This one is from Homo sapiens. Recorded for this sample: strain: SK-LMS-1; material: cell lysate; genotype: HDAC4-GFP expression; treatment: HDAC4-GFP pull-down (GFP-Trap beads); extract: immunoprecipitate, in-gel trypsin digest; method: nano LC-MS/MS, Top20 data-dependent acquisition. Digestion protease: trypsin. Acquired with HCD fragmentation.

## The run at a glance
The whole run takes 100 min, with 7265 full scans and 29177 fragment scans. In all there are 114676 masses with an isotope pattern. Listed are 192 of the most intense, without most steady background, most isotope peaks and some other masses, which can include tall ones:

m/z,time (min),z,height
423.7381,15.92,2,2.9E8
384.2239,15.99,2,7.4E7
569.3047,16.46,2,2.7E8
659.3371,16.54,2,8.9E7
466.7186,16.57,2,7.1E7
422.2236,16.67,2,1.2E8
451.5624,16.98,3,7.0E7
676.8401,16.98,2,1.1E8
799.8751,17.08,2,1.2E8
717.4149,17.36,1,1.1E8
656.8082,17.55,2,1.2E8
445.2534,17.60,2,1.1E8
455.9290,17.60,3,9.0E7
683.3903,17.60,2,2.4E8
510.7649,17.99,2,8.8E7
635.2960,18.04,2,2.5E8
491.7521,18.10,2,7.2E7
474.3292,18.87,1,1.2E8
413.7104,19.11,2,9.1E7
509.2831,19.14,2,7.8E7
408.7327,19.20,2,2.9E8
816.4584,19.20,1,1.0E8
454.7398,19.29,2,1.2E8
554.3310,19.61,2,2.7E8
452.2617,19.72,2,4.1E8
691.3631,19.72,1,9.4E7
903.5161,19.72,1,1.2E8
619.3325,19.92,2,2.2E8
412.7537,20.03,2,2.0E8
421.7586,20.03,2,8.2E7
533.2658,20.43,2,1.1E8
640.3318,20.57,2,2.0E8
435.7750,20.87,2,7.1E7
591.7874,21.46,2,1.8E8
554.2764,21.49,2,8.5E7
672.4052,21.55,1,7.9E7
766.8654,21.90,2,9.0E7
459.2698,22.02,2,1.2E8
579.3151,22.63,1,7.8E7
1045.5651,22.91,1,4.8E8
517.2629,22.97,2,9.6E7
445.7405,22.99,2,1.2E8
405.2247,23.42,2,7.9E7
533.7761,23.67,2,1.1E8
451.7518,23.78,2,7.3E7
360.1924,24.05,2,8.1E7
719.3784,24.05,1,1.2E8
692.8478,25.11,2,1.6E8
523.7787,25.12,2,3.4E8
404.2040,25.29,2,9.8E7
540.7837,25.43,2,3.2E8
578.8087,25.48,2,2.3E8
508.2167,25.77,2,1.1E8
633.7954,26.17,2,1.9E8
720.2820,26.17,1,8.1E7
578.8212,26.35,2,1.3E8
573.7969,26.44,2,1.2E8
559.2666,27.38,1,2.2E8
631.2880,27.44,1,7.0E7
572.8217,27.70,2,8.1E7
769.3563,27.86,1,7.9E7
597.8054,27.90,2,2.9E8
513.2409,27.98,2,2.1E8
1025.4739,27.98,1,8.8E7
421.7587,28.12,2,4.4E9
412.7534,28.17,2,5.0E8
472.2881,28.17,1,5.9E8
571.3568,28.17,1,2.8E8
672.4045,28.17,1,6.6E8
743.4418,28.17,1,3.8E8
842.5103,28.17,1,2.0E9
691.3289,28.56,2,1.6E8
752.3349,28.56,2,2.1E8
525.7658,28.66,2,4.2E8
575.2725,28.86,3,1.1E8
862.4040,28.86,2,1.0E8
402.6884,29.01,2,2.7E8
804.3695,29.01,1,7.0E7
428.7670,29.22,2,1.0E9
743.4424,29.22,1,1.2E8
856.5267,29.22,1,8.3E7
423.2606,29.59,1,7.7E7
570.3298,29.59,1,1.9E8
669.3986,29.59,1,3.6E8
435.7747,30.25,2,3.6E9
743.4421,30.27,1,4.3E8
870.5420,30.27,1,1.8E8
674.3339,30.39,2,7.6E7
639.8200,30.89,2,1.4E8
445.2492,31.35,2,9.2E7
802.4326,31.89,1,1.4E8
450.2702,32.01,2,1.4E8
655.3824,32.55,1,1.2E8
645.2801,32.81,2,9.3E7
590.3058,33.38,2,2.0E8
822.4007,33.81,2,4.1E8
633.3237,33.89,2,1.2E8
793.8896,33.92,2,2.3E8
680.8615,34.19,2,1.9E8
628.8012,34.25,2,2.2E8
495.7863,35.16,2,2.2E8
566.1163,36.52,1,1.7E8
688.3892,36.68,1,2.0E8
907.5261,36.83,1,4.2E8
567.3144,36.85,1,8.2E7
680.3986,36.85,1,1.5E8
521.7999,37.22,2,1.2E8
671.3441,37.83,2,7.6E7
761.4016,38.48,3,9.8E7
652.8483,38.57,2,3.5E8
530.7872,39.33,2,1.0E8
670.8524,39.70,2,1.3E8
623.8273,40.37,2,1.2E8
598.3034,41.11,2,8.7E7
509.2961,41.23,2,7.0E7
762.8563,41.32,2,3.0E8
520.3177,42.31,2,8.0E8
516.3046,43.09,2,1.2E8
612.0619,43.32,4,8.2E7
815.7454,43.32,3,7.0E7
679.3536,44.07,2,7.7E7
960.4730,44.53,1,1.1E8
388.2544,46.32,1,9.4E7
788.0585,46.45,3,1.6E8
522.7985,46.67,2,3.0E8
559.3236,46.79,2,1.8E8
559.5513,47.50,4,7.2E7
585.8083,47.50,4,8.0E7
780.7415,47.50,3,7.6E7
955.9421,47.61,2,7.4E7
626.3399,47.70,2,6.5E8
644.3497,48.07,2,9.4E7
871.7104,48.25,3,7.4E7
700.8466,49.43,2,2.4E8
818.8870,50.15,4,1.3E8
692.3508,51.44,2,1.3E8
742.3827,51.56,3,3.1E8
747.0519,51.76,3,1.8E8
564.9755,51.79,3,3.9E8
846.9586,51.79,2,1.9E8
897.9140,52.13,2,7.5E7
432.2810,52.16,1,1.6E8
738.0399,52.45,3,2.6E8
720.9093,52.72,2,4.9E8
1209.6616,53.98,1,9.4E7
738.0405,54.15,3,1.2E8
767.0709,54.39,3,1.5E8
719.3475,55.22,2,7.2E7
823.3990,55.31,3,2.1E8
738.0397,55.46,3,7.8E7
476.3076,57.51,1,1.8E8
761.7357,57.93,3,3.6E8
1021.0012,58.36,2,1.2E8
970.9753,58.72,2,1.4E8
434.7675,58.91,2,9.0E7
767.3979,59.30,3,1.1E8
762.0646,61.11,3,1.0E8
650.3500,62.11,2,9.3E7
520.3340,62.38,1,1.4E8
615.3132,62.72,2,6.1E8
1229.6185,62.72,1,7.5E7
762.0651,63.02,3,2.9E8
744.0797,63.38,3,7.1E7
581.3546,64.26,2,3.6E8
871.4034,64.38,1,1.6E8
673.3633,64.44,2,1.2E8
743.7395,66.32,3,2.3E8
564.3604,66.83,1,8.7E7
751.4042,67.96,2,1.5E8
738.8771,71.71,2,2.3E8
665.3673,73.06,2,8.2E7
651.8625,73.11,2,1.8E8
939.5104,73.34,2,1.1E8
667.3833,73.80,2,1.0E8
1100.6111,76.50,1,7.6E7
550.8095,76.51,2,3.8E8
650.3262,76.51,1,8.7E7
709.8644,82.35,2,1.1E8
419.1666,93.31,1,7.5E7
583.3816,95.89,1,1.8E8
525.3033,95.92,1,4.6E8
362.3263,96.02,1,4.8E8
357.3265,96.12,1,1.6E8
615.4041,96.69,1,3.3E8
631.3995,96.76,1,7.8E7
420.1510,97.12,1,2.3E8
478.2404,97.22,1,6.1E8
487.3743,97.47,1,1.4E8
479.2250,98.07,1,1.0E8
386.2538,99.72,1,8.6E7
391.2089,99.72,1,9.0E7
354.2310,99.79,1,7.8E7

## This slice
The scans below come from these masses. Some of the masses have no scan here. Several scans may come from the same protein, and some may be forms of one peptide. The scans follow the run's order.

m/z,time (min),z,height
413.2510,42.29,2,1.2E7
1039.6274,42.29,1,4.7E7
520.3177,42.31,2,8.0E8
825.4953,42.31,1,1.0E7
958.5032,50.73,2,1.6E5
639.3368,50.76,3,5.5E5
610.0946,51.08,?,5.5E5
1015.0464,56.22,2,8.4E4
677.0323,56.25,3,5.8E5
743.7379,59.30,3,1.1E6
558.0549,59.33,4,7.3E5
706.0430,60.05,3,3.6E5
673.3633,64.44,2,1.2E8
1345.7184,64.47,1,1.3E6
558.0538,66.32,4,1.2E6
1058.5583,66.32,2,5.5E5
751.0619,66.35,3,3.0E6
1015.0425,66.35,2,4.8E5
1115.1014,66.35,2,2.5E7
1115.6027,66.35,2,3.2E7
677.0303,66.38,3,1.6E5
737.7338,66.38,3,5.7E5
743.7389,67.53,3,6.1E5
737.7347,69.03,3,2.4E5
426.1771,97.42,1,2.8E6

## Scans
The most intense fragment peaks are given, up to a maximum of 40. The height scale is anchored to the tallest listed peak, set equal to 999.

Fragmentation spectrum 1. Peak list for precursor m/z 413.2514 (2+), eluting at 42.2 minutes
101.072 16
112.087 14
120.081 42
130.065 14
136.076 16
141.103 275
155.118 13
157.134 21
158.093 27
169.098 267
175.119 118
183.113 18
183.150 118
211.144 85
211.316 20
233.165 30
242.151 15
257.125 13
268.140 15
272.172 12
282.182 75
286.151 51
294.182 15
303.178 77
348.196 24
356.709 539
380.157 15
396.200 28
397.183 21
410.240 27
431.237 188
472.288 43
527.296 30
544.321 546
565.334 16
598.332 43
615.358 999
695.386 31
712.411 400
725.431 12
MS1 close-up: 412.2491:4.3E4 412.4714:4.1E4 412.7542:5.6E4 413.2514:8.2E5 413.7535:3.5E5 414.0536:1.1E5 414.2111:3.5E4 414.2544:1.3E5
Call: LPALQQR (firm)
Source protein: Histone deacetylase 4 (HDAC4, P56524)
Matched peaks:
imm(Q): 101.072
imm(R-NH3): 112.087
internal PA-CO: 141.103
y1-NH3: 158.093
internal PA: 169.098
y1: 175.119
a2: 183.150
b2: 211.144
internal LQ: 242.151
internal QQ: 257.125
b3: 282.182
y2-NH3: 286.151
y2: 303.178
y6-NH3 2+: 348.196
y6 2+: 356.709
internal PALQ: 410.240
y3: 431.237
y4-NH3: 527.296
y4: 544.321
y5-NH3: 598.332
y5: 615.358
y6-NH3: 695.386
y6: 712.411

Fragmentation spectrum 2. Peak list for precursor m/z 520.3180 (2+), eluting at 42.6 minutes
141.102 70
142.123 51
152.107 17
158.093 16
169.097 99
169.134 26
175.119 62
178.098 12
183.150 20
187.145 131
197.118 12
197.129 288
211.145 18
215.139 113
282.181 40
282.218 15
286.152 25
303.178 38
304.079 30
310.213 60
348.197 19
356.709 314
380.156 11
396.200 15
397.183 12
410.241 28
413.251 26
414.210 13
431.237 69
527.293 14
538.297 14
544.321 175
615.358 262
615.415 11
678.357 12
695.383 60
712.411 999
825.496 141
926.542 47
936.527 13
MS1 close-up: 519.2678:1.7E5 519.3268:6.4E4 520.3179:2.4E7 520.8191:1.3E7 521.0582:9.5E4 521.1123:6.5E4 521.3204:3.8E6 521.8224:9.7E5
Relative to scan 1, this peptide measures about 214.13 Da heavier. The two peak together, so the shorter may have broken off the longer in the ion source. Shared peaks include scan 1's y1, y2, y3, y4, y5, y6 and y6 2+.
Call: LTLPALQQR (firm)
Source protein: Histone deacetylase 4 (HDAC4, P56524)
Matched peaks:
internal PA-CO: 141.102
y1-NH3: 158.093
internal PA: 169.097
y1: 175.119
internal LP-CO: 183.150
a2: 187.145
b2-H2O: 197.129
internal LP: 211.145
b2: 215.139
internal LPA: 282.181
y2-NH3: 286.152
y2: 303.178
b3-H2O: 310.213
y6-NH3 2+: 348.197
y6 2+: 356.709
internal PALQ: 410.241
y7 2+: 413.251
y3-NH3: 414.210
y3: 431.237
y4-NH3: 527.293
internal PALQQ: 538.297
y4: 544.321
y5: 615.358
y6-NH3: 695.383
y6: 712.411
y7: 825.496
y8: 926.542

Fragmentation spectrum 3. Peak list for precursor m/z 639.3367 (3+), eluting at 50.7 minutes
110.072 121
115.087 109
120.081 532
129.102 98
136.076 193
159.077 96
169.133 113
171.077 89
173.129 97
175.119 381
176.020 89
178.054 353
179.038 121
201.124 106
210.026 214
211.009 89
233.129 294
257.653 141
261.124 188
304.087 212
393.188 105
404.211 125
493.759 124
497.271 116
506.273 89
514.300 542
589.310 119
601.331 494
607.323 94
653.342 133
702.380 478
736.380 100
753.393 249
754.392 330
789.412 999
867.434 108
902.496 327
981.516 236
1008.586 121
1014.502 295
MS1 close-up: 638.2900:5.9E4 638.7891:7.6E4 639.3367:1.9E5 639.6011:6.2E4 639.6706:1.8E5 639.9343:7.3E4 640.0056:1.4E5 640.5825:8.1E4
Call: FPGTHLTPYLSTSPLER (firm)
Source protein: Histone deacetylase 4 (HDAC4, P56524)
Matched peaks:
imm(H): 110.072
imm(F): 120.081
imm(Y): 136.076
internal GT: 159.077
internal LS-CO: 173.129
y1: 175.119
internal LS: 201.124
internal PY-CO: 233.129
y4 2+: 257.653
internal PY: 261.124
internal PGTH: 393.188
y4-NH3: 497.271
internal PGTHL: 506.273
y4: 514.300
y5: 601.331
internal PGTHLT: 607.323
b6: 653.342
y6: 702.380
b7-H2O: 736.380
b7: 754.392
y7: 789.412
y8: 902.496
b9: 1014.502

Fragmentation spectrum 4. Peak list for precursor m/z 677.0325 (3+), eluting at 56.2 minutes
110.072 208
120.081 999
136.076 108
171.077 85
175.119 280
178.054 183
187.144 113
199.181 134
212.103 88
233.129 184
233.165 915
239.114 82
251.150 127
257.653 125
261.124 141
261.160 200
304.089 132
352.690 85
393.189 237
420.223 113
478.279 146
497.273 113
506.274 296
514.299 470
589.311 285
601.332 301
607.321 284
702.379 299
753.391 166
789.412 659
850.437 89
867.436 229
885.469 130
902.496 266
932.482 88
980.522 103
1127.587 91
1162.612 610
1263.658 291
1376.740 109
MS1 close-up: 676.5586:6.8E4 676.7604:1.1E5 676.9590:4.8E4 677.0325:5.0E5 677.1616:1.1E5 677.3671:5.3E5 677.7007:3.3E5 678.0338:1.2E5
Against scan 3, the neutral mass is about 113.09 Da heavier. The peaks in common include scan 3's y1, y4, y4 2+, y5, y6, y7 and y8. Moved by the same mass: that scan's b9 to 1127.587 (b10 here).
Call: LFPGTHLTPYLSTSPLER (firm)
Source protein: Histone deacetylase 4 (HDAC4, P56524)
Matched peaks:
imm(H): 110.072
imm(F): 120.081
imm(Y): 136.076
y1: 175.119
internal PY-CO: 233.129
a2: 233.165
internal TH: 239.114
internal HL: 251.150
y4 2+: 257.653
internal PY: 261.124
b2: 261.160
internal PGTH: 393.189
y4-NH3: 497.273
internal PGTHL: 506.274
y4: 514.299
y5: 601.332
internal PGTHLT: 607.321
y6: 702.379
y7: 789.412
y8-NH3: 885.469
y8: 902.496
b10: 1127.587
y10: 1162.612
y11: 1263.658
y12: 1376.740

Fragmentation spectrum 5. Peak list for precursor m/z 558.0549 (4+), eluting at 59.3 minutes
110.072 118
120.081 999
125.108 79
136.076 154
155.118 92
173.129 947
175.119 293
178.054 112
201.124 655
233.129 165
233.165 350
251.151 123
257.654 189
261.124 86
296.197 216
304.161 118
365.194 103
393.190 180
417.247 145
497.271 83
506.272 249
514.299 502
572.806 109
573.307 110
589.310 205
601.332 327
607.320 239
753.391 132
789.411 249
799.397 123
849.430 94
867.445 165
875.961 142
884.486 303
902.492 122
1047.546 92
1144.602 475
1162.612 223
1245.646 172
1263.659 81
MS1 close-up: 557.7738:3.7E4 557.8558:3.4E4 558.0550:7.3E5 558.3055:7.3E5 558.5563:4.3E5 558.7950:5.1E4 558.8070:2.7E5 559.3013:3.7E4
Compared with scan 4, this peptide measures about 200.11 Da heavier. The peaks in common include scan 4's y1, y4, y4 2+, y5, y7, y8, y10 and y11.
Call: LSLFPGTHLTPYLSTSPLER (firm)
Source protein: Histone deacetylase 4 (HDAC4, P56524)
Matched peaks:
imm(H): 110.072
imm(F): 120.081
imm(Y): 136.076
a2: 173.129
y1: 175.119
b2: 201.124
internal PY-CO: 233.129
internal HL: 251.151
y4 2+: 257.654
internal PY: 261.124
b3-H2O: 296.197
y2: 304.161
internal PGTH: 393.190
y3: 417.247
y4-NH3: 497.271
internal PGTHL: 506.272
y4: 514.299
y10-H2O 2+: 572.806
y10-H2O 2+ M+1: 573.307
y5: 601.332
internal PGTHLT: 607.320
y7: 789.411
y16-H2O 2+: 875.961
y8-H2O: 884.486
y8: 902.492
y9-H2O: 1047.546
y10-H2O: 1144.602
y10: 1162.612
y11-H2O: 1245.646
y11: 1263.659

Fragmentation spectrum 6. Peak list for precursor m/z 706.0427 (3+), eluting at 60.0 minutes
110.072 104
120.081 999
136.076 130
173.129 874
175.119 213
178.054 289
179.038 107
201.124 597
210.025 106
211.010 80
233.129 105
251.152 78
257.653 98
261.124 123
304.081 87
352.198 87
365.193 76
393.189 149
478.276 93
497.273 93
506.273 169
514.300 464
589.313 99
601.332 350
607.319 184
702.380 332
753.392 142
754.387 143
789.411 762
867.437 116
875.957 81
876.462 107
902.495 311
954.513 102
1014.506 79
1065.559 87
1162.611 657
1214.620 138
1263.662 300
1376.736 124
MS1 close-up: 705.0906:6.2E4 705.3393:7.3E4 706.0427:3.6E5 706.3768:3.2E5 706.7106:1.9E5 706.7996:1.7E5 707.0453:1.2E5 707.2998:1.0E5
Compared with scan 4, the neutral mass is about 87.03 Da heavier. The peaks in common include that scan's y4 2+, y5, y6, y7, y8, y10, y11 and y12. Shifted by that mass: that scan's b10 to 1214.620 (b11 here).
Call: SLFPGTHLTPYLSTSPLER (firm)
Source protein: Histone deacetylase 4 (HDAC4, P56524)
Matched peaks:
imm(H): 110.072
imm(F): 120.081
imm(Y): 136.076
a2: 173.129
y1: 175.119
b2: 201.124
internal PY-CO: 233.129
internal HL: 251.152
y4 2+: 257.653
internal PY: 261.124
internal THL: 352.198
internal PGTH: 393.189
y4-NH3: 497.273
internal PGTHL: 506.273
y4: 514.300
y5: 601.332
internal PGTHLT: 607.319
y6: 702.380
y7: 789.411
y16-H2O 2+: 875.957
y16-H2O 2+ M+1: 876.462
y8: 902.495
b9: 954.513
y9: 1065.559
y10: 1162.611
b11: 1214.620
y11: 1263.662
y12: 1376.736

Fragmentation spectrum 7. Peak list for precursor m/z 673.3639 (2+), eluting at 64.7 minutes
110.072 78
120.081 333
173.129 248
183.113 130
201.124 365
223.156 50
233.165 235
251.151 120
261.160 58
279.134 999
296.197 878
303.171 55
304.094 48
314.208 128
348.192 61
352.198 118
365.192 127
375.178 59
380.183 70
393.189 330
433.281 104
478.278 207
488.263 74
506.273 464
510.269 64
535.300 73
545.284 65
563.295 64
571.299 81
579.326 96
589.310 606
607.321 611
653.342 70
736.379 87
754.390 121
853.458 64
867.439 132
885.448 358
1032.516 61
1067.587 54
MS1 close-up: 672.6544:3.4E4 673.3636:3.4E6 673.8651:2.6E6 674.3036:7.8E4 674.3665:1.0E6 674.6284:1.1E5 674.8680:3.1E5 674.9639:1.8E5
Relative to scan 5, this peptide measures about 883.48 Da lighter. Shared peaks include scan 5's b2. Shifted by that mass: that scan's y10 to 279.134 (y2 here), y11 to 380.183 (y3 here).
Call: LSLFPGTHLTPY (firm)
Source protein: Histone deacetylase 4 (HDAC4, P56524)
Matched peaks:
imm(H): 110.072
imm(F): 120.081
a2: 173.129
b2-H2O: 183.113
b2: 201.124
internal HL-CO: 223.156
internal LF-CO: 233.165
internal HL: 251.151
internal LF: 261.160
y2: 279.134
b3-H2O: 296.197
b3: 314.208
internal SLF: 348.192
internal THL: 352.198
y3: 380.183
internal PGTH: 393.189
internal PGTHL: 506.273
internal PGTHLT: 607.321
b8: 853.458
y8-H2O: 867.439
y8: 885.448
y9: 1032.516
b10: 1067.587

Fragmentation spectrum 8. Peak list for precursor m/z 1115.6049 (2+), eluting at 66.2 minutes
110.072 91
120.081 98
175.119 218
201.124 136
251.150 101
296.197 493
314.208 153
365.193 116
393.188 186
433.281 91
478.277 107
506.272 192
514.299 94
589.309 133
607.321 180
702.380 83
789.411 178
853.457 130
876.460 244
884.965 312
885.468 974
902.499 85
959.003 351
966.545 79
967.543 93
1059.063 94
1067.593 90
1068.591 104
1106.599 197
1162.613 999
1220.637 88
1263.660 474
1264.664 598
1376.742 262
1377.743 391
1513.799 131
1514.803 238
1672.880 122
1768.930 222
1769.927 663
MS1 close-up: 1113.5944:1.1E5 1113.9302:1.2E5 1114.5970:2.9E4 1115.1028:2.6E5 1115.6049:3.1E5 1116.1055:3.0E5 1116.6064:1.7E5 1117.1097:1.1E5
Call: LSLFPGTHLTPYLSTSPLER selected as M+1 (firm)
Source protein: Histone deacetylase 4 (HDAC4, P56524)
Matched peaks:
imm(H): 110.072
imm(F): 120.081
y1: 175.119
b2: 201.124
internal HL: 251.150
b3-H2O: 296.197
b3: 314.208
internal PGTH: 393.188
internal PGTHL: 506.272
y4: 514.299
internal PGTHLT: 607.321
y6: 702.380
y7: 789.411
b8: 853.457
y16-NH3 2+: 876.460
y16 2+: 884.965
y8-NH3: 885.468
y8: 902.499
b9: 966.545
b9 M+1: 967.543
b10: 1067.593
b10 M+1: 1068.591
p-NH3 2+: 1106.599
y10: 1162.613
y11: 1263.660
y11 M+1: 1264.664
y12: 1376.742
y12 M+1: 1377.743
y13: 1513.799
y13 M+1: 1514.803
y16: 1768.930
y16 M+1: 1769.927

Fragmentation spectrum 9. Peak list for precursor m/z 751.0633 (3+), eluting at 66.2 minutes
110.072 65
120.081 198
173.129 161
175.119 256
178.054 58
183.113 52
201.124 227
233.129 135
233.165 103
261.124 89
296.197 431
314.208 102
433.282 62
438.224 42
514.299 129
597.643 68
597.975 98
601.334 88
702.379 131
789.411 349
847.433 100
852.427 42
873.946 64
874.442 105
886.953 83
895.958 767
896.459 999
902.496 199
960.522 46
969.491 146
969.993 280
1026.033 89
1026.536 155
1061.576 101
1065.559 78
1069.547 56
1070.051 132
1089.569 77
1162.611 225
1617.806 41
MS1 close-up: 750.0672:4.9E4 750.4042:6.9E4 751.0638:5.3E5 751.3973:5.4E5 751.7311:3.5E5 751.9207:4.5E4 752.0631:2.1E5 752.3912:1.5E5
Call: no confident match

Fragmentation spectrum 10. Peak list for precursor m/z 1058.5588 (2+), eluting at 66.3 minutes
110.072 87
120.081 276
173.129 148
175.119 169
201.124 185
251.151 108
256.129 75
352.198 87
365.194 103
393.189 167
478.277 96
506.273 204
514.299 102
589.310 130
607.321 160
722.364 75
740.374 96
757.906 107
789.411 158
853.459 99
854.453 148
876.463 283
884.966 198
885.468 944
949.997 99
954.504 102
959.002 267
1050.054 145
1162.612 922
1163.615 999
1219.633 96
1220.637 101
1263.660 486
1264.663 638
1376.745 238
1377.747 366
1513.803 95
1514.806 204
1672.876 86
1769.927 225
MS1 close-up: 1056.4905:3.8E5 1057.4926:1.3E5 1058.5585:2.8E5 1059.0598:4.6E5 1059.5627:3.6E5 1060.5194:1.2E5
Same neutral mass as scan 6, in a different charge state, but 6 min later. The peaks in common include scan 6's b2, b9, y1, y4, y7, y10, y11 and y12.
Call: SLFPGTHLTPYLSTSPLER (firm)
Source protein: Histone deacetylase 4 (HDAC4, P56524)
Matched peaks:
imm(H): 110.072
imm(F): 120.081
a2: 173.129
y1: 175.119
b2: 201.124
internal HL: 251.151
internal PGT: 256.129
internal THL: 352.198
internal PGTH: 393.189
internal PGTHL: 506.273
y4: 514.299
internal PGTHLT: 607.321
b7-H2O: 722.364
b7: 740.374
y7: 789.411
b8: 853.459
y16 2+: 884.966
y8-NH3: 885.468
b9: 954.504
p-NH3 2+: 1050.054
y10: 1162.612
y10 M+1: 1163.615
y11: 1263.660
y11 M+1: 1264.663
y12: 1376.745
y12 M+1: 1377.747
y13: 1513.803

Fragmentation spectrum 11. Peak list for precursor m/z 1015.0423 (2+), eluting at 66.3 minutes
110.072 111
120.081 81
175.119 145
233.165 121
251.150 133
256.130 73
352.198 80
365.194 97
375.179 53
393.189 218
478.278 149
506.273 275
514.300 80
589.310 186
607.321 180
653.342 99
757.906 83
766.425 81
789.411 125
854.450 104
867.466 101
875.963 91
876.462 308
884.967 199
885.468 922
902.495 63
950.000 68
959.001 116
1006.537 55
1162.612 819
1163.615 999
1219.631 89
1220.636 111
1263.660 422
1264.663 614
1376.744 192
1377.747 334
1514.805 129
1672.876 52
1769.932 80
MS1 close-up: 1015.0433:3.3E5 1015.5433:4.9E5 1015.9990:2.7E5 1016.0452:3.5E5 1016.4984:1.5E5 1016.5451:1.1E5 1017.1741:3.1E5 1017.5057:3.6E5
The same neutral mass as scan 4, at another charge, but 10 min later. Recurring here: that scan's y1, y4, y7, y8, y10, y11 and y12.
Call: LFPGTHLTPYLSTSPLER (good)
Source protein: Histone deacetylase 4 (HDAC4, P56524)
Matched peaks:
imm(H): 110.072
imm(F): 120.081
y1: 175.119
a2: 233.165
internal HL: 251.150
internal PGT: 256.130
internal THL: 352.198
internal PGTH: 393.189
internal PGTHL: 506.273
y4: 514.300
internal PGTHLT: 607.321
b6: 653.342
b7: 766.425
y7: 789.411
b8: 867.466
y16-H2O 2+: 875.963
y16 2+: 884.967
y8-NH3: 885.468
y8: 902.495
p-NH3 2+: 1006.537
y10: 1162.612
y10 M+1: 1163.615
y11: 1263.660
y11 M+1: 1264.663
y12: 1376.744

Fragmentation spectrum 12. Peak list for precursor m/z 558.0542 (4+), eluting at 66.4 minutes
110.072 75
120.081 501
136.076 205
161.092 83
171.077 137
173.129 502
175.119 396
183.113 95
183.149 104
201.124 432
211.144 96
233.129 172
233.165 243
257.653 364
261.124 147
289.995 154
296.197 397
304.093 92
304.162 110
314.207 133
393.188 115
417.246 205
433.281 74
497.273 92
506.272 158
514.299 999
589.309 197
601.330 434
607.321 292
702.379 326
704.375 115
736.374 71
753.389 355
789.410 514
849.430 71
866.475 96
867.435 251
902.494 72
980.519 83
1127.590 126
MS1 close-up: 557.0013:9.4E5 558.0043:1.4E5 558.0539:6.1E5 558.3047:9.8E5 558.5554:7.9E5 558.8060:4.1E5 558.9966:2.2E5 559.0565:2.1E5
The same precursor as scan 5, but 7 min later. Recurring here: scan 5's y1, y2, y3, y4, y4 2+, y5, y7 and y8.
Call: LSLFPGTHLTPYLSTSPLER (firm)
Source protein: Histone deacetylase 4 (HDAC4, P56524)
Matched peaks:
imm(H): 110.072
imm(F): 120.081
imm(Y): 136.076
a2: 173.129
y1: 175.119
b2-H2O: 183.113
internal PL-CO: 183.149
b2: 201.124
internal PL: 211.144
internal PY-CO: 233.129
y4 2+: 257.653
internal PY: 261.124
b3-H2O: 296.197
y2: 304.162
b3: 314.207
internal PGTH: 393.188
y3: 417.246
y4-NH3: 497.273
internal PGTHL: 506.272
y4: 514.299
y5: 601.330
internal PGTHLT: 607.321
y6: 702.379
y7: 789.410
y8: 902.494

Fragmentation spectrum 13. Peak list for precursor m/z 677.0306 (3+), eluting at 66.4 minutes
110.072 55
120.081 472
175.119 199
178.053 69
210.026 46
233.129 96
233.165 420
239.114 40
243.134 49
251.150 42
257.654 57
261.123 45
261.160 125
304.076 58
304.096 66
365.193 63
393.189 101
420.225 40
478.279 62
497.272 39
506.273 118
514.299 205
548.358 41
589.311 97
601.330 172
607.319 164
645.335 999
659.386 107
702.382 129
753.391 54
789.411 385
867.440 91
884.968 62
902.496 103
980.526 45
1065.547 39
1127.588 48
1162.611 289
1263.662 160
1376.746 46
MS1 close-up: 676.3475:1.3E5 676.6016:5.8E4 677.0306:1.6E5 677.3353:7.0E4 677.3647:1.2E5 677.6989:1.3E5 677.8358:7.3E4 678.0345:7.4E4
The same neutral mass as scan 11, at another charge and at about the same time. The peaks in common include that scan's y1, y4, y7, y8, y10, y11, y12 and y16 2+.
Call: LFPGTHLTPYLSTSPLER (firm)
Source protein: Histone deacetylase 4 (HDAC4, P56524)
Matched peaks:
imm(H): 110.072
imm(F): 120.081
y1: 175.119
internal PY-CO: 233.129
a2: 233.165
internal TH: 239.114
internal LE: 243.134
internal HL: 251.150
y4 2+: 257.654
internal PY: 261.123
b2: 261.160
internal PGTH: 393.189
y4-NH3: 497.272
internal PGTHL: 506.273
y4: 514.299
y5: 601.330
internal PGTHLT: 607.319
y6: 702.382
y7: 789.411
y16 2+: 884.968
y8: 902.496
b10: 1127.588
y10: 1162.611
y11: 1263.662
y12: 1376.746

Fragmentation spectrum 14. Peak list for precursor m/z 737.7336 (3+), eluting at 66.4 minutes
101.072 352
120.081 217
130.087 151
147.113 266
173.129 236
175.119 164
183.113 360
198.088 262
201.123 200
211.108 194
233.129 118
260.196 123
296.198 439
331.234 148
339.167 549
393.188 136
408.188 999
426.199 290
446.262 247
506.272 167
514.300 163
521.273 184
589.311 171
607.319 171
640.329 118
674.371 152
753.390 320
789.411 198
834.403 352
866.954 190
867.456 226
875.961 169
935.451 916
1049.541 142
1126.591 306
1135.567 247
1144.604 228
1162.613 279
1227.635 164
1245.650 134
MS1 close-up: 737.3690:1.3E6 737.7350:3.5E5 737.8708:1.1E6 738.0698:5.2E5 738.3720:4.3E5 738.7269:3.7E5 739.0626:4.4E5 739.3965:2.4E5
Call: LSLFPGTHLT(-h2o)PYLSTSPLER (speculative)
Source protein: Histone deacetylase 4 (HDAC4, P56524), if the peptide is right
Matched peaks:
imm(F): 120.081
a2: 173.129
y1: 175.119
b2-H2O: 183.113
b2: 201.123
b3-H2O: 296.198
internal PGTH: 393.188
internal PGTHL: 506.272
y4: 514.300
internal PGTHLT(-h2o): 589.311
y7: 789.411
y16-H2O 2+: 866.954
y16-NH3 2+: 867.456
y16 2+: 875.961
y10-H2O: 1144.604
y10: 1162.613
y11-H2O: 1227.635
y11: 1245.650

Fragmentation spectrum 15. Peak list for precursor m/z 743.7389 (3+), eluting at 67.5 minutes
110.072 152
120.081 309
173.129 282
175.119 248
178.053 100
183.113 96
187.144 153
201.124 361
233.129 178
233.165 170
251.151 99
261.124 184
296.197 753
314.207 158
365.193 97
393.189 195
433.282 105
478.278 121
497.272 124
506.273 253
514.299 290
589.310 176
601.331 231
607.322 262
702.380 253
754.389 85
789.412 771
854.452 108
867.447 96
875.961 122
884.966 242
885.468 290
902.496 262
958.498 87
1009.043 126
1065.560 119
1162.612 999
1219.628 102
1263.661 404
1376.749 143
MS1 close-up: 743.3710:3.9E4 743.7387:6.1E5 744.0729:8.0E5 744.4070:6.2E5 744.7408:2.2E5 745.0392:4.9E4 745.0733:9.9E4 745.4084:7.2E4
The same neutral mass as scan 5, in a different charge state, but 8 min later. Recurring here: that scan's b2, y1, y4, y5, y7, y8, y10 and y11.
Call: LSLFPGTHLTPYLSTSPLER (firm)
Source protein: Histone deacetylase 4 (HDAC4, P56524)
Matched peaks:
imm(H): 110.072
imm(F): 120.081
a2: 173.129
y1: 175.119
b2-H2O: 183.113
b2: 201.124
internal PY-CO: 233.129
internal HL: 251.151
internal PY: 261.124
b3-H2O: 296.197
b3: 314.207
internal PGTH: 393.189
y4-NH3: 497.272
internal PGTHL: 506.273
y4: 514.299
y5: 601.331
internal PGTHLT: 607.322
y6: 702.380
y7: 789.412
y16-H2O 2+: 875.961
y16 2+: 884.966
y8-NH3: 885.468
y8: 902.496
y17 2+: 958.498
y9: 1065.560
y10: 1162.612
y11: 1263.661
y12: 1376.749

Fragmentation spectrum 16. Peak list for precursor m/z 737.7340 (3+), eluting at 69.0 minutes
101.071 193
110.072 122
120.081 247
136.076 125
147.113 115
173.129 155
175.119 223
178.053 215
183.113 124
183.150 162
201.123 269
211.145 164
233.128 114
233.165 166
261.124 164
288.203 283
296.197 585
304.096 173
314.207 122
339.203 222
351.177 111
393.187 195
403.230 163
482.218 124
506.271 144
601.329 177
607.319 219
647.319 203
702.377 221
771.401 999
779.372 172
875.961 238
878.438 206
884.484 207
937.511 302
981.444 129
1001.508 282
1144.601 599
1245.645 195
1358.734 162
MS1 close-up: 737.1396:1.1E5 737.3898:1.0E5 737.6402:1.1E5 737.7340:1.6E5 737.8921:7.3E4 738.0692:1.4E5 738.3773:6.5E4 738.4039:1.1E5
Against scan 12, this peptide measures about 18.01 Da lighter. Recurring here: that scan's b2, b3, y1, y5 and y6. Moved by the same mass: that scan's y7 to 771.401, y8 to 884.484.
Call: LSLFPGTHLTPYLS(-h2o)TSPLER (good)
Source protein: Histone deacetylase 4 (HDAC4, P56524)
Matched peaks:
imm(H): 110.072
imm(F): 120.081
imm(Y): 136.076
a2: 173.129
y1: 175.119
b2-H2O: 183.113
internal PL-CO: 183.150
b2: 201.123
internal PL: 211.145
internal PY-CO: 233.128
internal PY: 261.124
b3-H2O: 296.197
b3: 314.207
internal PGTH: 393.187
internal PGTHL: 506.271
y5: 601.329
internal PGTHLT: 607.319
y6: 702.377
y7: 771.401
y16 2+: 875.961
y8: 884.484
y10: 1144.601
y11: 1245.645
y12: 1358.734

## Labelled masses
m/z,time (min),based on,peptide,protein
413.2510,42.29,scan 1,LPALQQR,HDAC4
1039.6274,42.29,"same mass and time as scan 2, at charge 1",LTLPALQQR,HDAC4
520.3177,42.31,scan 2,LTLPALQQR,HDAC4
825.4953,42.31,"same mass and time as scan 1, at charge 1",LPALQQR,HDAC4
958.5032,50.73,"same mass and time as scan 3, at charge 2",FPGTHLTPYLSTSPLER,HDAC4
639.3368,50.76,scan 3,FPGTHLTPYLSTSPLER,HDAC4
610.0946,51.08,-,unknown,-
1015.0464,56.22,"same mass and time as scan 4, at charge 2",LFPGTHLTPYLSTSPLER,HDAC4
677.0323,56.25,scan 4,LFPGTHLTPYLSTSPLER,HDAC4
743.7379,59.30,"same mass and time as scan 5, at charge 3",LSLFPGTHLTPYLSTSPLER,HDAC4
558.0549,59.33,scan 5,LSLFPGTHLTPYLSTSPLER,HDAC4
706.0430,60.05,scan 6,SLFPGTHLTPYLSTSPLER,HDAC4
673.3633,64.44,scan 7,LSLFPGTHLTPY,HDAC4
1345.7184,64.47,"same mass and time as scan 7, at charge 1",LSLFPGTHLTPY,HDAC4
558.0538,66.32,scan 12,LSLFPGTHLTPYLSTSPLER,HDAC4
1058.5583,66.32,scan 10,SLFPGTHLTPYLSTSPLER,HDAC4
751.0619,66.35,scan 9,unknown,-
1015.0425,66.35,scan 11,LFPGTHLTPYLSTSPLER,HDAC4
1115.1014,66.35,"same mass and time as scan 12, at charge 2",LSLFPGTHLTPYLSTSPLER,HDAC4
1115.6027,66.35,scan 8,LSLFPGTHLTPYLSTSPLER selected as M+1,HDAC4
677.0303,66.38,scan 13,LFPGTHLTPYLSTSPLER,HDAC4
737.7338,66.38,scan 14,LSLFPGTHLT(-h2o)PYLSTSPLER (only a guess),"HDAC4, if the peptide is right"
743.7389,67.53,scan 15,LSLFPGTHLTPYLSTSPLER,HDAC4
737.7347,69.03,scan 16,LSLFPGTHLTPYLS(-h2o)TSPLER,HDAC4
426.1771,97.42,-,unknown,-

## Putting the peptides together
- Scans 1, 2, 3, 4, 5, 6, 7, 8, 10, 11, 12, 13, 15 and 16: 7 peptides of Histone deacetylase 4 (HDAC4, P56524). These scans cover residues 376-404 of its 1084 residues. Scan 14 may belong here too.